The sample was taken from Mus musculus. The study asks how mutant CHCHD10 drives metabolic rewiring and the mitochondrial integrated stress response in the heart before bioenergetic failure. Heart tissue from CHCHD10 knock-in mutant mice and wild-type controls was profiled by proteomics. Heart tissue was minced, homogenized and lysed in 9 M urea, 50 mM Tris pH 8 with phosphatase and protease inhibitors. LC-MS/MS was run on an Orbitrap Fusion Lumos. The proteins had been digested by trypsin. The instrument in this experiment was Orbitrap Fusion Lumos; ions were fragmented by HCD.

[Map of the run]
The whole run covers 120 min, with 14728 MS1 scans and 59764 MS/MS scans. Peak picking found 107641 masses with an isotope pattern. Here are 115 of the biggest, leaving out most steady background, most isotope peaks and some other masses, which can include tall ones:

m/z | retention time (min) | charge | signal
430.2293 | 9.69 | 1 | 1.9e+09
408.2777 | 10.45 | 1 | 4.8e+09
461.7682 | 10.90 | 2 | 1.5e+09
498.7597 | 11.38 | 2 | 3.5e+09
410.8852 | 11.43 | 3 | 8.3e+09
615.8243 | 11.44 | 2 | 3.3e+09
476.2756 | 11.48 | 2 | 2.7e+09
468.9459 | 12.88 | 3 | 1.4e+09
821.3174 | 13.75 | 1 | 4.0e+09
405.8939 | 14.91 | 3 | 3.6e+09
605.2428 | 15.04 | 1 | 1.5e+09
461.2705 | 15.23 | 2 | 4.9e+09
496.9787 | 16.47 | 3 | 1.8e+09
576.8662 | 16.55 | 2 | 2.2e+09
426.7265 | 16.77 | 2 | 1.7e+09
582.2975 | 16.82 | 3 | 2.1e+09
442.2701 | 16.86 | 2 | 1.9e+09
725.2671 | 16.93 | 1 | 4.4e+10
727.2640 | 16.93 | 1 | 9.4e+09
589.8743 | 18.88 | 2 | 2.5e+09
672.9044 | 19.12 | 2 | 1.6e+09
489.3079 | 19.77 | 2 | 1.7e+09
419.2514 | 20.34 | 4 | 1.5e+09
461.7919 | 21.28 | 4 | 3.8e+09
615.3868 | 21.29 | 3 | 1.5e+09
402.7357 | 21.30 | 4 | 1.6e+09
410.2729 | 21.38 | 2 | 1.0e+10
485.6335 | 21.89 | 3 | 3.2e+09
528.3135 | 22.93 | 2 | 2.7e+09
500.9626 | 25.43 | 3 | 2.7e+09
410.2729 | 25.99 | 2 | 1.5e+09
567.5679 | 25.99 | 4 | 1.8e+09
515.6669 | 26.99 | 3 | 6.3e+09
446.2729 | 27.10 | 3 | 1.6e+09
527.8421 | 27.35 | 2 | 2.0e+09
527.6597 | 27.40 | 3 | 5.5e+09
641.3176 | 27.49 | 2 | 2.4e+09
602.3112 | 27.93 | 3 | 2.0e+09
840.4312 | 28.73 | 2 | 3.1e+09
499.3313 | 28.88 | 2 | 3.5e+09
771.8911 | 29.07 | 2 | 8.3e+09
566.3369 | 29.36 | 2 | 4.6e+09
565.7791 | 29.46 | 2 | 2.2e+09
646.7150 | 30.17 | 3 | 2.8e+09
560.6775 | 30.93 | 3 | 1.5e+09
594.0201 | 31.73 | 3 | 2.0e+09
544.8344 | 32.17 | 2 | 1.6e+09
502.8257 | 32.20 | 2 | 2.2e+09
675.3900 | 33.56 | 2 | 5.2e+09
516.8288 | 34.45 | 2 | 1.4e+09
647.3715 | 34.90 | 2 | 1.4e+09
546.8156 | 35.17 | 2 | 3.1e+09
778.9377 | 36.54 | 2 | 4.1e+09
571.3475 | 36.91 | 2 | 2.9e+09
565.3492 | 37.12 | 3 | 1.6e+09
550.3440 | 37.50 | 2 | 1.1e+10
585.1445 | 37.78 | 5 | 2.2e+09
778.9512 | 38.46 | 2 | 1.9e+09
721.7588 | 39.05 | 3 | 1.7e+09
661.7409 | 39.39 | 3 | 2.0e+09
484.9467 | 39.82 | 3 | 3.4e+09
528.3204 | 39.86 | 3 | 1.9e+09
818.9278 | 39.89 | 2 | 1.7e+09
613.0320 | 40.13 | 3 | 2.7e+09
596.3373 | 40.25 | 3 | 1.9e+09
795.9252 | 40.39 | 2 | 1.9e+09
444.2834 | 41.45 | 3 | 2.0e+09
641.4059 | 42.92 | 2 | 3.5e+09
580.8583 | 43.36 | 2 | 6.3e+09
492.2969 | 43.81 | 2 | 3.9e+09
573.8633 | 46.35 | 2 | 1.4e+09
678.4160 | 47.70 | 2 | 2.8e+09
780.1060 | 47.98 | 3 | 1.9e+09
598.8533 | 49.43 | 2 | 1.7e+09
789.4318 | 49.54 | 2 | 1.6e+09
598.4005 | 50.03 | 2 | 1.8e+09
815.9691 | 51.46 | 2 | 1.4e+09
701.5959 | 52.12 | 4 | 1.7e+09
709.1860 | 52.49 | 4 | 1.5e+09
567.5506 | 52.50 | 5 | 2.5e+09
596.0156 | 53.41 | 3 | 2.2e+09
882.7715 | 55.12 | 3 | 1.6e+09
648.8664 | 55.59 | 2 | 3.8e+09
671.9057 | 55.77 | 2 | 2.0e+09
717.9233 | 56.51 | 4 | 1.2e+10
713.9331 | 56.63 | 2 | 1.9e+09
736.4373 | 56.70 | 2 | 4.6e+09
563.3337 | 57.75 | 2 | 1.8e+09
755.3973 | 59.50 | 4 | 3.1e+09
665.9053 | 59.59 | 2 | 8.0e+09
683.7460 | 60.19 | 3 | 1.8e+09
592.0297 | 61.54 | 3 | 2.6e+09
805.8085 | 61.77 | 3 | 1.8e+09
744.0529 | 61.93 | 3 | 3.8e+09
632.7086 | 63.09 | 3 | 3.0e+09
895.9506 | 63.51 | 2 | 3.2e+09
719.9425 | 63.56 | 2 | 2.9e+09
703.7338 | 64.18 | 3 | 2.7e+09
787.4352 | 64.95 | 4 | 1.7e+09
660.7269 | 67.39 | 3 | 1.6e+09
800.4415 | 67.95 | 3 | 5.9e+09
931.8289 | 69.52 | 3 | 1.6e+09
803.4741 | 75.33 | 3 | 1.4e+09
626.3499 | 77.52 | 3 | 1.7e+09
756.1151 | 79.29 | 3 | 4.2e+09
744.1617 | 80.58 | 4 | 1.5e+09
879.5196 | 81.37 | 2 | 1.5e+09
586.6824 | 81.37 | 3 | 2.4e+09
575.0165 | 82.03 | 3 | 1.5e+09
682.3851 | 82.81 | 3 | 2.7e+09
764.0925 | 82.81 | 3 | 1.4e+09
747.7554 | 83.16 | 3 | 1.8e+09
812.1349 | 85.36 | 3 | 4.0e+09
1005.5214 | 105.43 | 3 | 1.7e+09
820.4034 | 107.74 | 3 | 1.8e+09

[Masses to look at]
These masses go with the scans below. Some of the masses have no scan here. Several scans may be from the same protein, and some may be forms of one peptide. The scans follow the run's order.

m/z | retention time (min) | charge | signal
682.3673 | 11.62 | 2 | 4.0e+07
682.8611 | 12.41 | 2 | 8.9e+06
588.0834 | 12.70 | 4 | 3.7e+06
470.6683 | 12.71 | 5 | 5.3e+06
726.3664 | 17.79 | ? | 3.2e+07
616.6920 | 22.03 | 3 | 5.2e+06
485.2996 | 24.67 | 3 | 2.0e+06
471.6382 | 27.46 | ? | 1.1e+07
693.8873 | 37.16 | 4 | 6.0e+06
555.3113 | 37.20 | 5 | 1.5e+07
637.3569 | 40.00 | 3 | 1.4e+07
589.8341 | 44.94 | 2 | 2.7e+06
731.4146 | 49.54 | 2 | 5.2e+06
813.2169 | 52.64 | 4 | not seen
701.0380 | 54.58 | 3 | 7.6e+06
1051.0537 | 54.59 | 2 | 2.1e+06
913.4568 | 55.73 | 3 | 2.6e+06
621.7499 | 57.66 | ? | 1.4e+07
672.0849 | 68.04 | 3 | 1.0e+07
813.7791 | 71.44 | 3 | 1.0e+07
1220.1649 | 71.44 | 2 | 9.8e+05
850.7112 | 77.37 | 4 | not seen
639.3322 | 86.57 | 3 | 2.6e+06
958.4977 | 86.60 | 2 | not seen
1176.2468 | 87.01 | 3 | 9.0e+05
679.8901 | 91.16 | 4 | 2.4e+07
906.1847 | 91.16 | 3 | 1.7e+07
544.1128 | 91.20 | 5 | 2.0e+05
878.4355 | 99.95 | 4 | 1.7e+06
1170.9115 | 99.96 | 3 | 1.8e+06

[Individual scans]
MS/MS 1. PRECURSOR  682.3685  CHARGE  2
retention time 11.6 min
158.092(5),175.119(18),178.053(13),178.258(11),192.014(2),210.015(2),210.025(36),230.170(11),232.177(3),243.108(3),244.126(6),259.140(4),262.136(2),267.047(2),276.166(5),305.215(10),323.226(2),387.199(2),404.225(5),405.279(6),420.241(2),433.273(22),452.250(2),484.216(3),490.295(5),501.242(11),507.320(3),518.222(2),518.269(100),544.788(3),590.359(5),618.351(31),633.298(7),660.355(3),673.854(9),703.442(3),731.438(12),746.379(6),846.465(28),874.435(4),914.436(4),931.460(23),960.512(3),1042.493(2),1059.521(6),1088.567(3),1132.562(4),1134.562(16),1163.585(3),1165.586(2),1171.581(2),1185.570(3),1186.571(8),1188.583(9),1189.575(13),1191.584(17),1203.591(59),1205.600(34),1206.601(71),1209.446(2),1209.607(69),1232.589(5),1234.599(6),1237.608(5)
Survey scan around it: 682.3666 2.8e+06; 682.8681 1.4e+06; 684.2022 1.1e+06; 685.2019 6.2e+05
Peptide call: (tmtpro)-QGQIDNQTR
P(correct): 99%
Fragment ions: 175.119 y1, 276.166 y2, 404.225 y3, 518.269 y4, 633.298 y5, 746.379 y6, 874.435 y7, 931.460 y8, 433.273 b1, 490.295 b2, 618.351 b3, 731.438 b4, 846.465 b5, 960.512 b6, 1088.567 b7, 158.092 y1-NH3, 259.140 y2-NH3, 387.199 y3-NH3, 501.242 y4-NH3, 914.436 y8-NH3, 405.279 a1, 590.359 a3, 703.442 a4, 673.854 precursor-NH3++, 243.108 int. NQ, 305.215 whole tag

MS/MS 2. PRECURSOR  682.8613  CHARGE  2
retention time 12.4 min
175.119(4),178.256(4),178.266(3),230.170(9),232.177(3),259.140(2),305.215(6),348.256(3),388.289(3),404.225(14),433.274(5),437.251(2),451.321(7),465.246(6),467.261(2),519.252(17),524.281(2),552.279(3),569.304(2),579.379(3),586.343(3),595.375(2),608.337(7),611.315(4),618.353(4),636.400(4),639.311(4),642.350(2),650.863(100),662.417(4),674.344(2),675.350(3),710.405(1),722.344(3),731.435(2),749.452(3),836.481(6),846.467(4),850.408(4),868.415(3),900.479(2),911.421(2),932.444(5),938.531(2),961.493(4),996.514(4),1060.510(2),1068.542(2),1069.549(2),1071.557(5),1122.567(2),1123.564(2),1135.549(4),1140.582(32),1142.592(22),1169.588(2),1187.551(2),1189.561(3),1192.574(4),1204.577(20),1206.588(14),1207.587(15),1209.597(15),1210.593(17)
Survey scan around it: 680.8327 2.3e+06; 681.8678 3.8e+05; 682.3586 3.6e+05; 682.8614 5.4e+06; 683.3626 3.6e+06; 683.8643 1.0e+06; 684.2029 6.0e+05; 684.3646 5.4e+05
Compared with scan 1, this peptide measures about 0.99 Da heavier. The peaks in common include that scan's b1, b3, b4, b5, y1 and y3. Shifted by that mass: scan 1's b6 to 961.493, y4 to 519.252, y8 to 932.444.
Peptide call: (tmtpro)-QGQIDN(deam)QTR
P(correct): 75%
Other candidates: something unlisted 25%
Fragment ions: 175.119 y1, 404.225 y3, 519.252 y4, 932.444 y8, 433.274 b1, 618.353 b3, 731.435 b4, 846.467 b5, 961.493 b6, 259.140 y2-NH3, 674.344 precursor-NH3++, 305.215 whole tag

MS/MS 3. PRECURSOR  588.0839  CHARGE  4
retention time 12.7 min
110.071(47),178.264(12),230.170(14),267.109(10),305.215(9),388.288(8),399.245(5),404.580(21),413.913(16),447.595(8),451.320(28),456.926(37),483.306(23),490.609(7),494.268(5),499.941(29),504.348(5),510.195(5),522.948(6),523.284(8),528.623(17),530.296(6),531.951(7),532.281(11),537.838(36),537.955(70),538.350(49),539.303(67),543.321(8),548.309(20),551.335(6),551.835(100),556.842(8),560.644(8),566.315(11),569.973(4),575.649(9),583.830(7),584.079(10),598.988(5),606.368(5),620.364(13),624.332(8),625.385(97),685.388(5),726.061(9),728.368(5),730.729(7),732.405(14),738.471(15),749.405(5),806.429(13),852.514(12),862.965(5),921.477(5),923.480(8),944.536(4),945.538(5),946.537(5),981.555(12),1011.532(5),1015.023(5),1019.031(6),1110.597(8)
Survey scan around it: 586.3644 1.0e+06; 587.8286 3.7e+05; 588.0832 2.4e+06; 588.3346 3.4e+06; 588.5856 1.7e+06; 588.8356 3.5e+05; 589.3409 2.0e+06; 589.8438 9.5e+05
Peptide call: (tmtpro)-K(tmtpro)NNHHEENISSK(tmtpro)
P(correct): 99%
Fragment ions: 451.320 y1, 538.350 y2, 625.385 y3, 738.471 y4, 852.514 y5, 981.555 y6, 1110.597 y7, 624.332 y8++, 483.306 b3++, 551.835 b4++, 620.364 b5++, 413.913 b5+++, 456.926 b6+++, 749.405 b7++, 499.941 b7+++, 806.429 b8++, 537.955 b8+++, 862.965 b9++, 575.649 b9+++, 543.321 b4-NH3++, 583.830 precursor-NH3++++, 267.109 int. HE, 510.195 int. HEEN, 110.071 imm H, 305.215 whole tag, 584.079 precursor-NH3++++ 13C

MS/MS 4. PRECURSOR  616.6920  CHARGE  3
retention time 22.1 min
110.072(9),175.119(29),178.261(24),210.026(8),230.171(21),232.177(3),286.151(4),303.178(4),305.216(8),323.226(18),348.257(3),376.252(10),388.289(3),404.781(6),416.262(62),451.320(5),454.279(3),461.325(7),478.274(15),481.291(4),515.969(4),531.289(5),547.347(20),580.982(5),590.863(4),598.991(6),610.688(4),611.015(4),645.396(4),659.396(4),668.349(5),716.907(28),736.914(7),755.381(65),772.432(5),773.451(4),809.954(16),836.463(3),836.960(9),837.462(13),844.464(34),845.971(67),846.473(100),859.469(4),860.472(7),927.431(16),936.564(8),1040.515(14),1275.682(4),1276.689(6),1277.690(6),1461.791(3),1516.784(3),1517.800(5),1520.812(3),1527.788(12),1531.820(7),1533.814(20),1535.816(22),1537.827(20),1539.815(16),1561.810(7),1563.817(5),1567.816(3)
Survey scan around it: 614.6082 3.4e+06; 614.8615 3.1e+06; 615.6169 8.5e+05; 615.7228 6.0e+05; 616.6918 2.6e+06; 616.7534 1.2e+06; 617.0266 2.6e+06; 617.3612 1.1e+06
Peptide call: (tmtpro)-AK(tmtpro)LGDSHDLQR
P(correct): 99%
Fragment ions: 175.119 y1, 303.178 y2, 416.262 y3, 531.289 y4, 668.349 y5, 755.381 y6, 927.431 y8, 1040.515 y9, 736.914 y10++, 376.252 b1, 404.781 b2++, 461.325 b3++, 547.347 b5++, 590.863 b6++, 659.396 b7++, 716.907 b8++, 773.451 b9++, 286.151 y2-NH3, 348.257 a1, 610.688 precursor-H2O+++, 611.015 precursor-NH3+++, 110.072 imm H, 305.216 whole tag

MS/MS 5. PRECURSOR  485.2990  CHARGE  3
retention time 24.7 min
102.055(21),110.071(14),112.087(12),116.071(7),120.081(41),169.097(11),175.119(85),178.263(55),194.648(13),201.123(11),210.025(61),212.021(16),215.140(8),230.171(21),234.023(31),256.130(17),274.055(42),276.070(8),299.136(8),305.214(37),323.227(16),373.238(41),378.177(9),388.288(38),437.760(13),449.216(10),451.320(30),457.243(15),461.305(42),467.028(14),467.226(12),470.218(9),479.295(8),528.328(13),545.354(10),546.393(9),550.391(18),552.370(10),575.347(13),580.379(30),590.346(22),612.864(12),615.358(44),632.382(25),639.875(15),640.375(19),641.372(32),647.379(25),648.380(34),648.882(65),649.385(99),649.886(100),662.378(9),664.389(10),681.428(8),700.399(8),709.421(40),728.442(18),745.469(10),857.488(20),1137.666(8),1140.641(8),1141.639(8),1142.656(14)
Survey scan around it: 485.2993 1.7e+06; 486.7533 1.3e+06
Peptide call: FK(tmtpro)ELSTLRR
P(correct): 99%
Fragment ions: 175.119 y1, 545.354 y4, 632.382 y5, 745.469 y6, 373.238 y6++, 437.760 y7++, 580.379 b2, 709.421 b3, 528.328 y4-NH3, 615.358 y5-NH3, 728.442 y6-NH3, 857.488 y7-NH3, 681.428 a3, 479.295 precursor-H2O+++, 102.055 imm E, 112.087 imm R-NH3, 120.081 imm F, 305.214 whole tag

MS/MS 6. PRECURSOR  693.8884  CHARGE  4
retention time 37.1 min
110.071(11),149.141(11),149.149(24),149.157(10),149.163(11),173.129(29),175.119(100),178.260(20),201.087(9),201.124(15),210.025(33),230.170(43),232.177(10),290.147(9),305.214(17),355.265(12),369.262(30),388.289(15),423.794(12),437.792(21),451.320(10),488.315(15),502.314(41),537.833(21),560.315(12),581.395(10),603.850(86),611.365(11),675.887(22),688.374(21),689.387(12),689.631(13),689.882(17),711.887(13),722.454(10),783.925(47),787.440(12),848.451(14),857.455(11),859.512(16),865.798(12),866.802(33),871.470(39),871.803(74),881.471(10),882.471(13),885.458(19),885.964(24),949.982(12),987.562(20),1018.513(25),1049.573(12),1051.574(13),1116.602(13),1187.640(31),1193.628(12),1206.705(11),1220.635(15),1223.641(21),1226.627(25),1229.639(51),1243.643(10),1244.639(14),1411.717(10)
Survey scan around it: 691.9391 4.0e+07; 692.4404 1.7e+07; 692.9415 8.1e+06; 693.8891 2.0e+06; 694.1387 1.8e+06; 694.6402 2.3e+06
Peptide call: (tmtpro)-K(tmtpro)HEAFETDFTVHK(tmtpro)DR
P(correct): 99%
Fragment ions: 175.119 y1, 290.147 y2, 722.454 y3, 859.512 y4, 603.850 y7++, 711.887 y9++, 885.458 y12++, 949.982 y13++, 1018.513 y14++, 369.262 b1++, 437.792 b2++, 502.314 b3++, 537.833 b4++, 611.365 b5++, 675.887 b6++, 783.925 b8++, 857.455 b9++, 866.802 b14+++, 848.451 b9-H2O++, 689.387 precursor-H2O++++, 689.631 precursor-NH3++++, 173.129 int. TV-CO, 201.087 int. EA, 201.124 int. TV, 110.071 imm H, 305.214 whole tag, 689.882 precursor-NH3++++ 13C, 885.964 y12++ 13C

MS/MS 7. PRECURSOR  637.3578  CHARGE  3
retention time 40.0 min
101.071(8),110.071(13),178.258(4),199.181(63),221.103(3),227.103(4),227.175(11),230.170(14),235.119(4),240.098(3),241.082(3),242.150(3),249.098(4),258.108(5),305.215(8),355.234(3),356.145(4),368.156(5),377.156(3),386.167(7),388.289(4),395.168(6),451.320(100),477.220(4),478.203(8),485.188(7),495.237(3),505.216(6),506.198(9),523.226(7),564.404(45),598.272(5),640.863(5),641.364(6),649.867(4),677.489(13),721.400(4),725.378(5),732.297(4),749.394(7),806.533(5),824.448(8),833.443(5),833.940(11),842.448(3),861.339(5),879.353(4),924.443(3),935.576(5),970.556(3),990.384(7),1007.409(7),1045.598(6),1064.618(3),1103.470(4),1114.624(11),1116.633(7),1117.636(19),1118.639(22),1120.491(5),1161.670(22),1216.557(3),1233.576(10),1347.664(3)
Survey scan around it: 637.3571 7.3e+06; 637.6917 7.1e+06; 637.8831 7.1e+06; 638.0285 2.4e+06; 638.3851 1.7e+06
Peptide call: LIQEQHPEEELIK(tmtpro)
P(correct): 99%
Fragment ions: 451.320 y1, 564.404 y2, 677.489 y3, 806.533 y4, 935.576 y5, 1064.618 y6, 1161.670 y7, 649.867 y8++, 842.448 y11++, 227.175 b2, 355.234 b3, 749.394 b6, 1233.576 b10, 640.863 y8-H2O++, 833.443 y11-H2O++, 833.940 y11-NH3++, 1216.557 b10-NH3, 199.181 a2, 721.400 a6, 227.103 int. PE, 235.119 int. HP, 240.098 int. QE-H2O, 242.150 int. IQ, 258.108 int. QE, 356.145 int. PEE, 368.156 int. QEQ-H2O, 377.156 int. EQH-H2O, 386.167 int. QEQ, 395.168 int. EQH, 485.188 int. PEEE, 523.226 int. QEQH, 598.272 int. PEEEL, 101.071 imm Q, 110.071 imm H, 305.215 whole tag, 641.364 y8-H2O++ 13C

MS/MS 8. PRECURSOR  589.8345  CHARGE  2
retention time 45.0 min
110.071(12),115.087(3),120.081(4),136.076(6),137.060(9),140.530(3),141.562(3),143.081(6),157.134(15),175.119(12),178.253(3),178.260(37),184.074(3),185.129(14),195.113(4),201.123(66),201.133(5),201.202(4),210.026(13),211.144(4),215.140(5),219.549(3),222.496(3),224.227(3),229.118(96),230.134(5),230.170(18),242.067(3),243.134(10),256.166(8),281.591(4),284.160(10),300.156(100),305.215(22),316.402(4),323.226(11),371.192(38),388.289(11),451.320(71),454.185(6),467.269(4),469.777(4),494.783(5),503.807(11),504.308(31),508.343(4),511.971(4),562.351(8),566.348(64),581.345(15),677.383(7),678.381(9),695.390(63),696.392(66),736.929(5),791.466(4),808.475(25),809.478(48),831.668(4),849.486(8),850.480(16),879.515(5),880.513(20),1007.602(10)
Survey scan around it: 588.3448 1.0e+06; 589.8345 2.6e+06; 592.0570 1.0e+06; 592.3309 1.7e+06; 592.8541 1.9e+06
Peptide call: DLAALEDK(tmtpro)
P(correct): 99%
Fragment ions: 451.320 y1, 566.348 y2, 695.390 y3, 808.475 y4, 879.515 y5, 229.118 b2, 300.156 b3, 371.192 b4, 677.383 y3-H2O, 467.269 y6-NH3++, 201.123 a2, 115.087 int. AA-CO, 143.081 int. AA, 157.134 int. LA-CO, 185.129 int. LA, 215.140 int. LE-CO, 243.134 int. LE, 256.166 int. LAA, 305.215 whole tag

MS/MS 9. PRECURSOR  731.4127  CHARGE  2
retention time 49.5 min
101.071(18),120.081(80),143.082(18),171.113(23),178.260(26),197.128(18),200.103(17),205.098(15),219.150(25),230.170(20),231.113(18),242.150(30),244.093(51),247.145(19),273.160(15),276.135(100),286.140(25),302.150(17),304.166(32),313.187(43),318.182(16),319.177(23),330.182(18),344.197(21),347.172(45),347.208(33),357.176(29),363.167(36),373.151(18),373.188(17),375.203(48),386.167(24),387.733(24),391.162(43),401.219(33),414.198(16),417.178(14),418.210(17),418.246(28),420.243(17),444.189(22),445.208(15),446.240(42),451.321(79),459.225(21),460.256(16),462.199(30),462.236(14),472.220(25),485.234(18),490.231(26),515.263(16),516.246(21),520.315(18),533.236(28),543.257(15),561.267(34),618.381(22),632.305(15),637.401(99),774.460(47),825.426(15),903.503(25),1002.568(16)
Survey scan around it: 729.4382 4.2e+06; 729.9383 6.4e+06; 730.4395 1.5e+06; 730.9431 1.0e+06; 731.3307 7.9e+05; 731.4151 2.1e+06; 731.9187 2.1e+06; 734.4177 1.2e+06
Peptide call: LAQFVEHWK(tmtpro)
P(correct): 99%
Fragment ions: 451.321 y1, 637.401 y2, 774.460 y3, 903.503 y4, 1002.568 y5, 313.187 b3, 460.256 b4, 825.426 b7, 347.172 int. AQF, 375.203 int. QFV, 446.240 int. AQFV, 101.071 imm Q, 120.081 imm F

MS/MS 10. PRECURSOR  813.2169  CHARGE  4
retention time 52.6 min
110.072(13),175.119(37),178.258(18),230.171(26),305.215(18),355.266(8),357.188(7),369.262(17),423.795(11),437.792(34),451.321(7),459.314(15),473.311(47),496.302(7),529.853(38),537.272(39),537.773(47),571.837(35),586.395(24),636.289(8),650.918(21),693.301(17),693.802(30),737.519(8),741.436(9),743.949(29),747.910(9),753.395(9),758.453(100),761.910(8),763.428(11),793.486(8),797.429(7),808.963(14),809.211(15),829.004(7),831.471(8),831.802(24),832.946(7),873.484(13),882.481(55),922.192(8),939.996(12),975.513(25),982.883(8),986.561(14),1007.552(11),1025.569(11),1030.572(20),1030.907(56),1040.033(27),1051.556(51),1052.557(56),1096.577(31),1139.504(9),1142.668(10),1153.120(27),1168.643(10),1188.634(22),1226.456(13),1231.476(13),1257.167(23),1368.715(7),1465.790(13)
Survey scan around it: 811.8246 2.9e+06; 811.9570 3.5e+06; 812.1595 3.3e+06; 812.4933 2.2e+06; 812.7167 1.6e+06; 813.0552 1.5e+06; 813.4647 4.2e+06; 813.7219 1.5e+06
Peptide call: (tmtpro)-K(tmtpro)HALLEADVAAHQDRIDGITIQAR
P(correct): 99%
Fragment ions: 175.119 y1, 758.453 y7, 873.484 y8, 986.561 y9, 1142.668 y10, 571.837 y10++, 761.910 y13++, 797.429 y14++, 832.946 y15++, 882.481 y16++, 939.996 y17++, 975.513 y18++, 1040.033 y19++, 1096.577 y20++, 1153.120 y21++, 1188.634 y22++, 1257.167 y23++, 737.519 b1, 369.262 b1++, 437.792 b2++, 473.311 b3++, 529.853 b4++, 586.395 b5++, 650.918 b6++, 743.949 b8++, 496.302 b8+++, 793.486 b9++, 829.004 b10++, 831.471 b17+++, 357.188 y3-NH3, 1368.715 y12-NH3, 753.395 y13-NH3++, 808.963 precursor-NH3++++, 110.072 imm H, 305.215 whole tag, 809.211 precursor-NH3++++ 13C

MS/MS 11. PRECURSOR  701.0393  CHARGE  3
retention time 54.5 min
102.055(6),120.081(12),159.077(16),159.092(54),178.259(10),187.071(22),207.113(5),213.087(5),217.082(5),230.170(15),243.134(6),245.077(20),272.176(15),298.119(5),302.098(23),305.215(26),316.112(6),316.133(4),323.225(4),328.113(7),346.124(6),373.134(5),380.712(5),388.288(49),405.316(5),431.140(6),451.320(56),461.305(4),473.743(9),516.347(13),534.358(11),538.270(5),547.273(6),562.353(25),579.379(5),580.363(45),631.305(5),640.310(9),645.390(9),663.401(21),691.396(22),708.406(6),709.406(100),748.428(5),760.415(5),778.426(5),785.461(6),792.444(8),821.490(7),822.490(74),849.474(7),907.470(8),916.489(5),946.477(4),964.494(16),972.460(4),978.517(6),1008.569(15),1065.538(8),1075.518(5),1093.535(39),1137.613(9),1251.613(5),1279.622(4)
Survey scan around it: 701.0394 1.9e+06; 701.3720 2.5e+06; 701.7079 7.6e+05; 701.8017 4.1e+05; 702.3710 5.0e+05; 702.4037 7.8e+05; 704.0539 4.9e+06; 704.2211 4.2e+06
Peptide call: DADETK(tmtpro)EWIEEK(tmtpro)
P(correct): 99%
Fragment ions: 451.320 y1, 580.363 y2, 709.406 y3, 822.490 y4, 1008.569 y5, 1137.613 y6, 785.461 y7++, 187.071 b2, 302.098 b3, 431.140 b4, 964.494 b6, 1093.535 b7, 547.273 b7++, 1279.622 b8, 640.310 b8++, 562.353 y2-H2O, 691.396 y3-H2O, 946.477 b6-H2O, 473.743 b6-H2O++, 1075.518 b7-H2O, 538.270 b7-H2O++, 631.305 b8-H2O++, 159.077 a2, 1065.538 a7, 1251.613 a8, 217.082 int. DE-CO, 243.134 int. IE, 245.077 int. DE, 316.112 int. ADE, 328.113 int. DET-H2O, 346.124 int. DET, 516.347 int. TK(tmtpro)-H2O, 534.358 int. TK(tmtpro), 645.390 int. ETK(tmtpro)-H2O, 663.401 int. ETK(tmtpro), 748.428 int. K(tmtpro)EW, 778.426 int. DETK(tmtpro), 792.444 int. ETK(tmtpro)E, 102.055 imm E, 159.092 imm W, 305.215 whole tag

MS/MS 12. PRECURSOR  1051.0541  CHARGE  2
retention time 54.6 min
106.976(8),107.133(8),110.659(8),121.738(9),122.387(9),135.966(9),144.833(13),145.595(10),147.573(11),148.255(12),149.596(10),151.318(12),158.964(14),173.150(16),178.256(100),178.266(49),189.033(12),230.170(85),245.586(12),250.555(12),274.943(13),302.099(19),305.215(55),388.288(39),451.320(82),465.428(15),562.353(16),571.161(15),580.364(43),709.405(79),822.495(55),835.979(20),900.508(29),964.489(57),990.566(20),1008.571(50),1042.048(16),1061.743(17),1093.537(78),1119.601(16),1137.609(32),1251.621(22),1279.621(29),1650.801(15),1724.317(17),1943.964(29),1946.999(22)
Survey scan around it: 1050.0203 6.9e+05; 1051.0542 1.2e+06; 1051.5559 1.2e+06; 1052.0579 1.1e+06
Same neutral mass as scan 11, in a different charge state and at about the same time. The peaks in common include scan 11's b7, b8, y1, y2, y3, y4, y5 and y6.
Peptide call: DADETK(tmtpro)EWIEEK(tmtpro)
P(correct): 99%
Fragment ions: 451.320 y1, 580.364 y2, 709.405 y3, 822.495 y4, 1008.571 y5, 1137.609 y6, 835.979 y8++, 900.508 y9++, 302.099 b3, 964.489 b6, 1093.537 b7, 1279.621 b8, 1650.801 b11, 562.353 y2-H2O, 990.566 y5-H2O, 1119.601 y6-H2O, 1251.621 a8, 1042.048 precursor-H2O++, 305.215 whole tag

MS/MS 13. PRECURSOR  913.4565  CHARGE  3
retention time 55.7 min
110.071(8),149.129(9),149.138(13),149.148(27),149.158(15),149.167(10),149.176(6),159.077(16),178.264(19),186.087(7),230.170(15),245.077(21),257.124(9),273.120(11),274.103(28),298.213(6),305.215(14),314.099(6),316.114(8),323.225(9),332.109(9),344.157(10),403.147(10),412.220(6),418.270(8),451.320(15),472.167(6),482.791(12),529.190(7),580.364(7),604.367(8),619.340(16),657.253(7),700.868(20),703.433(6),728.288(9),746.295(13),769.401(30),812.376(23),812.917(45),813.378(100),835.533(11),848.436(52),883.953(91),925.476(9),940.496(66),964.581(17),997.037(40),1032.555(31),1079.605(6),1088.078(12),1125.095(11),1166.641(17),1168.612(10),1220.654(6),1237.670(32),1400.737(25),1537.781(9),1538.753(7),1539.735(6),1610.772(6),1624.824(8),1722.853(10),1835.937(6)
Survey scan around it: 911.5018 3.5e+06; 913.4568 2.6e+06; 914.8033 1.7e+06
Peptide call: SADESGQALLAASHYASDEVREK(tmtpro)
P(correct): 99%
Fragment ions: 451.320 y1, 580.364 y2, 835.533 y4, 418.270 y4++, 964.581 y5, 482.791 y5++, 1079.605 y6, 1166.641 y7, 1237.670 y8, 619.340 y8++, 1400.737 y9, 700.868 y9++, 1537.781 y10, 769.401 y10++, 1624.824 y11, 812.917 y11++, 848.436 y12++, 883.953 y13++, 940.496 y14++, 997.037 y15++, 1032.555 y16++, 1125.095 y18++, 1168.612 y19++, 159.077 b2, 274.103 b3, 403.147 b4, 746.295 b8, 1220.654 y8-NH3, 1088.078 y17-NH3++, 472.167 b5-H2O, 529.190 b6-H2O, 657.253 b7-H2O, 728.288 b8-H2O, 186.087 int. GQ, 245.077 int. DE, 257.124 int. GQA, 273.120 int. SGQ, 298.213 int. ALL, 314.099 int. DES-H2O, 316.114 int. ADE, 332.109 int. DES, 344.157 int. SGQA, 110.071 imm H, 305.215 whole tag

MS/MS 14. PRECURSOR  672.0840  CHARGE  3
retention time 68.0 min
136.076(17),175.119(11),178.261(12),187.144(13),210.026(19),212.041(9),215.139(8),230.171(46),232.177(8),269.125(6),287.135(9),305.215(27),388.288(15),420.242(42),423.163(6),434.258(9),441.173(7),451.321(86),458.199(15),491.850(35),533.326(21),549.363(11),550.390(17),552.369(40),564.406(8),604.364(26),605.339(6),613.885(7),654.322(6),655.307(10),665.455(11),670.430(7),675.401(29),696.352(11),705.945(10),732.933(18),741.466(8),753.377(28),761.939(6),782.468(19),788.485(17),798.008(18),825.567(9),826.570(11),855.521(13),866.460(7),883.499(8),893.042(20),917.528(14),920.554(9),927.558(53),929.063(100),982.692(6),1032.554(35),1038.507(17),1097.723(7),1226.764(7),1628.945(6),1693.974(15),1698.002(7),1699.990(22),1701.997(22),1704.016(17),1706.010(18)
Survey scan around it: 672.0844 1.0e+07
Peptide call: (tmtpro)-DLAALEDK(tmtpro)VK(tmtpro)
P(correct): 99%
Fragment ions: 451.321 y1, 550.390 y2, 982.692 y3, 491.850 y3++, 1097.723 y4, 549.363 y4++, 1226.764 y5, 613.885 y5++, 670.430 y6++, 705.945 y7++, 741.466 y8++, 798.008 y9++, 420.242 b1, 533.326 b2, 604.364 b3, 675.401 b4, 788.485 b5, 917.528 b6, 1032.554 b7, 732.933 b8++, 782.468 b9++, 305.215 whole tag

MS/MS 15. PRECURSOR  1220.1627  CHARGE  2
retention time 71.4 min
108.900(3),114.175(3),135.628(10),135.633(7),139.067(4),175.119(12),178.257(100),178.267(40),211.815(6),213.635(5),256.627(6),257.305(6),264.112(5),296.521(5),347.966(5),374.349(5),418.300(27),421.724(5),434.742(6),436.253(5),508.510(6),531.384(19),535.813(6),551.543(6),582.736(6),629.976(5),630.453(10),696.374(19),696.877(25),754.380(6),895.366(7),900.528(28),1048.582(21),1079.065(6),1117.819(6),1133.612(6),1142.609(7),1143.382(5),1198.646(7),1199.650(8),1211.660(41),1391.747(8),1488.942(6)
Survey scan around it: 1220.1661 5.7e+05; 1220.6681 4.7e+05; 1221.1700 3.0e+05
Peptide call: (tmtpro)-LLVSSEDYGRDLTGVQNLR
P(correct): 90%
Fragment ions: 175.119 y1, 900.528 y8, 1391.747 y12, 696.374 y12++, 418.300 b1, 531.384 b2, 630.453 b3, 1048.582 b7, 1211.660 b8, 696.877 y12++ 13C

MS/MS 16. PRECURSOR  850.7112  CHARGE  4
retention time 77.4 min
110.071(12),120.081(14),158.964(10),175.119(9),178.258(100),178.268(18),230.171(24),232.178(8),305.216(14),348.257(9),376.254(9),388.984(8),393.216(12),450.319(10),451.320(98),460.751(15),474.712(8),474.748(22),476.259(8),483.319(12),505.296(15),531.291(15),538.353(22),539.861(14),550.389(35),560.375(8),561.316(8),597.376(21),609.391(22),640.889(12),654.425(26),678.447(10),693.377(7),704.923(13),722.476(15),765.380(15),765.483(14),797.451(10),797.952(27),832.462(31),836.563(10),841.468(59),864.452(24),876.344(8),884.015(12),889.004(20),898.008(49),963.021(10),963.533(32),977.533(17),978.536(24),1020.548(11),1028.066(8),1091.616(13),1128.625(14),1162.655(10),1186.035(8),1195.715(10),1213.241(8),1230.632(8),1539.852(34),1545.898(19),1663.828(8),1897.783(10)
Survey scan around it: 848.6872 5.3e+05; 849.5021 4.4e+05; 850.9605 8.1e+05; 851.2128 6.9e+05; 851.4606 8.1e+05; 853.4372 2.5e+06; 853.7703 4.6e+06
Peptide call: (tmtpro)-LK(tmtpro)DLN(deam)SQADSLMTSSAFDTSQVK(tmtpro)
P(correct): 98%
Fragment ions: 451.320 y1, 550.389 y2, 678.447 y3, 765.483 y4, 1128.625 y7, 483.319 b3++, 539.861 b4++, 597.376 b5++, 640.889 b6++, 704.923 b7++, 797.952 b9++, 841.468 b10++, 898.008 b11++, 963.533 b12++, 832.462 b10-H2O++, 889.004 b11-H2O++, 120.081 imm F, 305.216 whole tag

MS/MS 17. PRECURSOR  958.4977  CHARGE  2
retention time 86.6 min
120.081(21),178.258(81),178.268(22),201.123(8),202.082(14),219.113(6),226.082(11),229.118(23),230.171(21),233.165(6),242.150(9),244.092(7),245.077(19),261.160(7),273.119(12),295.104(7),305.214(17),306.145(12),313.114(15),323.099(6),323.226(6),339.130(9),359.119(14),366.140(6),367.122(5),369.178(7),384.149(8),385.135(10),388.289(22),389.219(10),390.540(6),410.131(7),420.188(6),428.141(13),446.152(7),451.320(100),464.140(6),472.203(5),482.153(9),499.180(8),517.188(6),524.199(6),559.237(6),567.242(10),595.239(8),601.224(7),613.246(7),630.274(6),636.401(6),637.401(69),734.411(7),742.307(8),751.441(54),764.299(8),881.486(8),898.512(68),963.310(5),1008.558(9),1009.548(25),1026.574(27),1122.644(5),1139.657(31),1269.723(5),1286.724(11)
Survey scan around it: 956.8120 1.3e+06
Peptide call: LDENSAFLQFNWK(tmtpro)
P(correct): 99%
Fragment ions: 451.320 y1, 637.401 y2, 751.441 y3, 898.512 y4, 1026.574 y5, 1139.657 y6, 1286.724 y7, 229.118 b2, 472.203 b4, 559.237 b5, 630.274 b6, 734.411 y3-NH3, 881.486 y4-NH3, 1009.548 y5-NH3, 613.246 b6-NH3, 201.123 a2, 202.082 int. NS, 219.113 int. AF, 226.082 int. EN-H2O, 233.165 int. FL-CO, 242.150 int. LQ, 244.092 int. EN, 245.077 int. DE, 261.160 int. FL, 273.119 int. NSA, 306.145 int. SAF, 359.119 int. DEN, 389.219 int. FLQ, 420.188 int. NSAF, 446.152 int. DENS, 120.081 imm F, 305.214 whole tag

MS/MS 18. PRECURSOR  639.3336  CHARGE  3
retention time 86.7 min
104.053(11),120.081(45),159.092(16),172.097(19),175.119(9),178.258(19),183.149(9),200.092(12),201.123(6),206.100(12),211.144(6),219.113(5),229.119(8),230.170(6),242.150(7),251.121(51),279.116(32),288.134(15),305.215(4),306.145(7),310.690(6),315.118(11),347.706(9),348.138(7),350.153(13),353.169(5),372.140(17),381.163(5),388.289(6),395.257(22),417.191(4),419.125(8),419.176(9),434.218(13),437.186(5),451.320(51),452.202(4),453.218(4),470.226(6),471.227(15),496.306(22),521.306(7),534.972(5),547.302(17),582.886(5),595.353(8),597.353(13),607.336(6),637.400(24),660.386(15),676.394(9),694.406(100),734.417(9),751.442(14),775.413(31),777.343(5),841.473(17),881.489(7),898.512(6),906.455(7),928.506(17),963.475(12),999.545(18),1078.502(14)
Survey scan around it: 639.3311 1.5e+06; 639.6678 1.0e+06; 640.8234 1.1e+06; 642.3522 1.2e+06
Same neutral mass as scan 17, in a different charge state and at about the same time. Recurring here: scan 17's b2, y1, y2, y3 and y4.
Peptide call: LDENSAFLQFNWK(tmtpro)
P(correct): 99%
Fragment ions: 451.320 y1, 637.400 y2, 751.442 y3, 898.512 y4, 229.119 b2, 777.343 b7, 310.690 y2-NH3++, 734.417 y3-NH3, 881.489 y4-NH3, 201.123 a2, 288.134 int. SAF-H2O, 306.145 int. SAF, 120.081 imm F, 159.092 imm W, 305.215 whole tag

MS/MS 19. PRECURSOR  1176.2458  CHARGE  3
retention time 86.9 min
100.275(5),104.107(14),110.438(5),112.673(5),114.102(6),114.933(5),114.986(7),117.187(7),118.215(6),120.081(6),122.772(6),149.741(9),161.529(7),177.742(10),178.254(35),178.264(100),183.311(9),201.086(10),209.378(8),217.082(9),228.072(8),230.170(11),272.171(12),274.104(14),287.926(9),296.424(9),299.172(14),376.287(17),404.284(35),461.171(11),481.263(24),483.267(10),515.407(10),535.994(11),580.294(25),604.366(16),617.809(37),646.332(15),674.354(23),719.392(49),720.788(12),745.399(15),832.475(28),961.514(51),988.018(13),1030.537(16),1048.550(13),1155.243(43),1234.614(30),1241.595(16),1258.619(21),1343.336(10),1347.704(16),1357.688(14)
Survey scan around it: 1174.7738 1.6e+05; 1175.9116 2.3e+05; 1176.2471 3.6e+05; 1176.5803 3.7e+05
Peptide call: (tmtpro)-VAEDLESEGLMAEEVQAVQQQEVYGAM(ox)PR
P(correct): 70%
Other candidates: (tmtpro)-VAEDLESEGLM(ox)AEEVQAVQQQEVYGAMPR 20%
Fragment ions (first sequence): 272.171 y2, 404.284 b1, 604.366 b3, 719.392 b4, 832.475 b5, 961.514 b6, 1048.550 b7, 1234.614 b9, 1347.704 b10, 483.267 y5-CH4SO, 646.332 y6-CH4SO, 745.399 y7-CH4SO, 1258.619 y11-CH4SO, 1357.688 y12-CH4SO, 1030.537 b7-H2O, 376.287 a1, 274.104 int. SEG, 299.172 int. VQA, 461.171 int. MAEE

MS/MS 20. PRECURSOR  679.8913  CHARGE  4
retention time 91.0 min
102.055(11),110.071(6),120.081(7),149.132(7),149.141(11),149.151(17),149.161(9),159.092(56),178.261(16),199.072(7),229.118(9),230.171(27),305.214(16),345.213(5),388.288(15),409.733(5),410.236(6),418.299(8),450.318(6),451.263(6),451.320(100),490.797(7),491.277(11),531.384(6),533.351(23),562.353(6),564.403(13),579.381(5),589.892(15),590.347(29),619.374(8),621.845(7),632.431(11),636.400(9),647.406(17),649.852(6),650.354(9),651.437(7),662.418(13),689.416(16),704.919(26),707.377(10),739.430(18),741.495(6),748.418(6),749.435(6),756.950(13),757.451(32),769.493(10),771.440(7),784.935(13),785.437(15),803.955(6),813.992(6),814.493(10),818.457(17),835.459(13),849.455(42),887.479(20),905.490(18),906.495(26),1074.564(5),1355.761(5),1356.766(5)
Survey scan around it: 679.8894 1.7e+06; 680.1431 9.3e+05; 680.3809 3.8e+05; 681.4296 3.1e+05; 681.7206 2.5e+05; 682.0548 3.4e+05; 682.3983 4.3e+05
Peptide call: (tmtpro)-ADVVESWIGEK(tmtpro)ENSLK(tmtpro)
P(correct): 99%
Fragment ions: 451.320 y1, 564.403 y2, 651.437 y3, 756.950 y8++, 491.277 b2, 590.347 b3, 689.416 b4, 818.457 b5, 905.490 b6, 887.479 b6-H2O, 562.353 a3, 619.374 int. GEK(tmtpro), 748.418 int. GEK(tmtpro)E, 102.055 imm E, 159.092 imm W, 305.214 whole tag

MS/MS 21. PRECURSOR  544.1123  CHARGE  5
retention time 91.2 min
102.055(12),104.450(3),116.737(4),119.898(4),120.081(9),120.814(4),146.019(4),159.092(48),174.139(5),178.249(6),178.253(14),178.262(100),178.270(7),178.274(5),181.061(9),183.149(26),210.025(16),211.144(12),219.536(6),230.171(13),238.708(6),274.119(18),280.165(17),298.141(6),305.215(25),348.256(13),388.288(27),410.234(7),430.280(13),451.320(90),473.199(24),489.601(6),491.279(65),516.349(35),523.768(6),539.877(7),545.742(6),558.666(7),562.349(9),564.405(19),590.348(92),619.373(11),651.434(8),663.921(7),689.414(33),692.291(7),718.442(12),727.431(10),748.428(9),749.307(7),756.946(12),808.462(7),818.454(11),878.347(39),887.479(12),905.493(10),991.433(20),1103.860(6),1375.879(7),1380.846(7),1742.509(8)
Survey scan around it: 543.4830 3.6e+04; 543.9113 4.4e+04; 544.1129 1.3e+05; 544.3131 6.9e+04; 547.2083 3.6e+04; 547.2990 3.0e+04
Same neutral mass as scan 20, in a different charge state and at about the same time. The peaks in common include that scan's b3, b4, b5, b6, y1, y2, y3 and y8++.
Peptide call: (tmtpro)-ADVVESWIGEK(tmtpro)ENSLK(tmtpro)
P(correct): 99%
Fragment ions: 451.320 y1, 564.405 y2, 651.434 y3, 663.921 y6++, 756.946 y8++, 491.279 b2, 590.348 b3, 689.414 b4, 818.454 b5, 905.493 b6, 748.428 y8-NH3++, 887.479 b6-H2O, 348.256 a1, 562.349 a3, 274.119 int. SW, 619.373 int. GEK(tmtpro), 102.055 imm E, 159.092 imm W, 305.215 whole tag

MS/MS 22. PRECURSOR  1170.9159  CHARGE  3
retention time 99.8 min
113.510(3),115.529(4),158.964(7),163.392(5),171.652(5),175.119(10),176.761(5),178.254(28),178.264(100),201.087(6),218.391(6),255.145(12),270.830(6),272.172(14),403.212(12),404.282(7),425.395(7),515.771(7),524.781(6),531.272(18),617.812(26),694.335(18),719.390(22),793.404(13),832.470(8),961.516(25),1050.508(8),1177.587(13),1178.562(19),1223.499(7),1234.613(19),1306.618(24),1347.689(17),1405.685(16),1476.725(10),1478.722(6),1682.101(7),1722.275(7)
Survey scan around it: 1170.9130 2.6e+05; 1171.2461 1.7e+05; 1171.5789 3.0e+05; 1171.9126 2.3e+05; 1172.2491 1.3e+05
Peptide call: (tmtpro)-VAEDLESEGLMAEEVQAVQQQEVYGAMPR
P(correct): 90%
Fragment ions: 175.119 y1, 272.172 y2, 403.212 y3, 531.272 y5, 694.335 y6, 793.404 y7, 1050.508 y9, 1178.562 y10, 1306.618 y11, 1405.685 y12, 1476.725 y13, 404.282 b1, 719.390 b4, 832.470 b5, 961.516 b6, 1177.587 b8, 1234.613 b9, 1347.689 b10, 1478.722 b11, 255.145 y2-NH3, 201.087 int. AE

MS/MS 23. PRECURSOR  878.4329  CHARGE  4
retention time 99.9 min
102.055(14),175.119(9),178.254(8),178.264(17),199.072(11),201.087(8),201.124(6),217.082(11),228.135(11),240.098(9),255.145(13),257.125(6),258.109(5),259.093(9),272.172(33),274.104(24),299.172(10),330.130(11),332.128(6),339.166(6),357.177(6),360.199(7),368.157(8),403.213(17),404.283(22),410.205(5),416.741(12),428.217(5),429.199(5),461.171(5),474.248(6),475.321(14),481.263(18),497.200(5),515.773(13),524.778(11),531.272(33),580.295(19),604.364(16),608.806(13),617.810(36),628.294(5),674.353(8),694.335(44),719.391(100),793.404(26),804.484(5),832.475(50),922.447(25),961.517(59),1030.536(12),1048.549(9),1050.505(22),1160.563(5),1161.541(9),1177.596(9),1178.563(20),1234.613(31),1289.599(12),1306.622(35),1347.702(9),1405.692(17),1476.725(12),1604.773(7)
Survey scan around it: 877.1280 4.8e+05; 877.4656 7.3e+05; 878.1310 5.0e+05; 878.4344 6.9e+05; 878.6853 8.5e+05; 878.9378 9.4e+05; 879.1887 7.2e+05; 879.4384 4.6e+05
The same neutral mass as scan 22, in a different charge state and at about the same time. Shared peaks include scan 22's y5, y6, y7, y9, y10, y11, y12 and y13.
Peptide call: (tmtpro)-VAEDLESEGLMAEEVQAVQQQEVYGAMPR
P(correct): 99%
Fragment ions: 175.119 y1, 272.172 y2, 403.213 y3, 474.248 y4, 531.272 y5, 694.335 y6, 793.404 y7, 922.447 y8, 1050.505 y9, 1178.563 y10, 1306.622 y11, 1405.692 y12, 1476.725 y13, 404.283 b1, 475.321 b2, 604.364 b3, 719.391 b4, 832.475 b5, 961.517 b6, 1048.549 b7, 1177.596 b8, 1234.613 b9, 1347.702 b10, 255.145 y2-NH3, 1160.563 y10-H2O, 1161.541 y10-NH3, 1289.599 y11-NH3, 1030.536 b7-H2O, 804.484 a5, 199.072 int. ES-H2O, 201.087 int. AE, 217.082 int. ES, 228.135 int. VQ, 240.098 int. QE-H2O, 257.125 int. QQ, 258.109 int. QE, 259.093 int. EE, 274.104 int. SEG, 299.172 int. VQA, 330.130 int. AEE, 332.128 int. MAE, 339.166 int. EVQ-H2O, 357.177 int. EVQ, 428.217 int. EVQA, 429.199 int. AEDL, 461.171 int. MAEE, 102.055 imm E

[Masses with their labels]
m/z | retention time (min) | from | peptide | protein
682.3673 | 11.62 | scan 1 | (tmtpro)-QGQIDNQTR | Sptan1
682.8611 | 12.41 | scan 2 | (tmtpro)-QGQIDN(deam)QTR (uncertain) | Sptan1, if the peptide is right
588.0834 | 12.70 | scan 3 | (tmtpro)-K(tmtpro)NNHHEENISSK(tmtpro) | Sptan1
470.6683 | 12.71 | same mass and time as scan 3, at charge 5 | (tmtpro)-K(tmtpro)NNHHEENISSK(tmtpro) | Sptan1
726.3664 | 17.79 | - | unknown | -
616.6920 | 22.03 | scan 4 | (tmtpro)-AK(tmtpro)LGDSHDLQR | Sptan1
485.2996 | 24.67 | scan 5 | FK(tmtpro)ELSTLRR | Sptan1
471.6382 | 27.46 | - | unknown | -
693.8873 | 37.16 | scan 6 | (tmtpro)-K(tmtpro)HEAFETDFTVHK(tmtpro)DR | Sptan1
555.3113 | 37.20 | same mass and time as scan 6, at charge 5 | (tmtpro)-K(tmtpro)HEAFETDFTVHK(tmtpro)DR | Sptan1
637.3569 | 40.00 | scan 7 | LIQEQHPEEELIK(tmtpro) | Sptan1
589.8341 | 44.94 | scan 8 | DLAALEDK(tmtpro) | Sptan1
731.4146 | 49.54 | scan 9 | LAQFVEHWK(tmtpro) | Sptan1
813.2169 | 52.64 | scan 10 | (tmtpro)-K(tmtpro)HALLEADVAAHQDRIDGITIQAR | Sptan1
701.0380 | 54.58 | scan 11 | DADETK(tmtpro)EWIEEK(tmtpro) | Sptan1
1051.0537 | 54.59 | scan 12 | DADETK(tmtpro)EWIEEK(tmtpro) | Sptan1
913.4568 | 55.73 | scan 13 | SADESGQALLAASHYASDEVREK(tmtpro) | Sptan1
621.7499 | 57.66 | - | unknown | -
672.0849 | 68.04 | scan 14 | (tmtpro)-DLAALEDK(tmtpro)VK(tmtpro) | Sptan1
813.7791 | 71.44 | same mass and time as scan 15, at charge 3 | (tmtpro)-LLVSSEDYGRDLTGVQNLR | Sptan1
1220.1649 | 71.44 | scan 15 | (tmtpro)-LLVSSEDYGRDLTGVQNLR | Sptan1
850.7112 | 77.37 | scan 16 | (tmtpro)-LK(tmtpro)DLN(deam)SQADSLMTSSAFDTSQVK(tmtpro) | Sptan1
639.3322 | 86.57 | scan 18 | LDENSAFLQFNWK(tmtpro) | Sptan1
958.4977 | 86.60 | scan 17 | LDENSAFLQFNWK(tmtpro) | Sptan1
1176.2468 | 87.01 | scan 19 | (tmtpro)-VAEDLESEGLMAEEVQAVQQQEVYGAM(ox)PR (site uncertain) | Sptan1
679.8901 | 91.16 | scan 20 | (tmtpro)-ADVVESWIGEK(tmtpro)ENSLK(tmtpro) | Sptan1
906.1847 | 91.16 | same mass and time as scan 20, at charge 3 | (tmtpro)-ADVVESWIGEK(tmtpro)ENSLK(tmtpro) | Sptan1
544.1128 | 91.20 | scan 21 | (tmtpro)-ADVVESWIGEK(tmtpro)ENSLK(tmtpro) | Sptan1
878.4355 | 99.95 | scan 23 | (tmtpro)-VAEDLESEGLMAEEVQAVQQQEVYGAMPR | Sptan1
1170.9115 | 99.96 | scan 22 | (tmtpro)-VAEDLESEGLMAEEVQAVQQQEVYGAMPR | Sptan1

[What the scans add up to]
- Scans 1, 3, 4, 5, 6, 7, 8, 9, 10, 11, 12, 13, 14, 15, 16, 17, 18, 19, 20, 21, 22 and 23: 17 peptides of Spectrin alpha chain, non-erythrocytic 1 (Sptan1, P16546). These scans cover residues 29-37, 215-227, 303-312, 419-441, 719-742, 1046-1054, 1153-1181, 1241-1252, 1333-1343, 1714-1736, 1785-1803, 1845-1853, 1911-1925, 1939-1950 and 1972-2000 of its 2472 residues. Scan 2 may belong here too.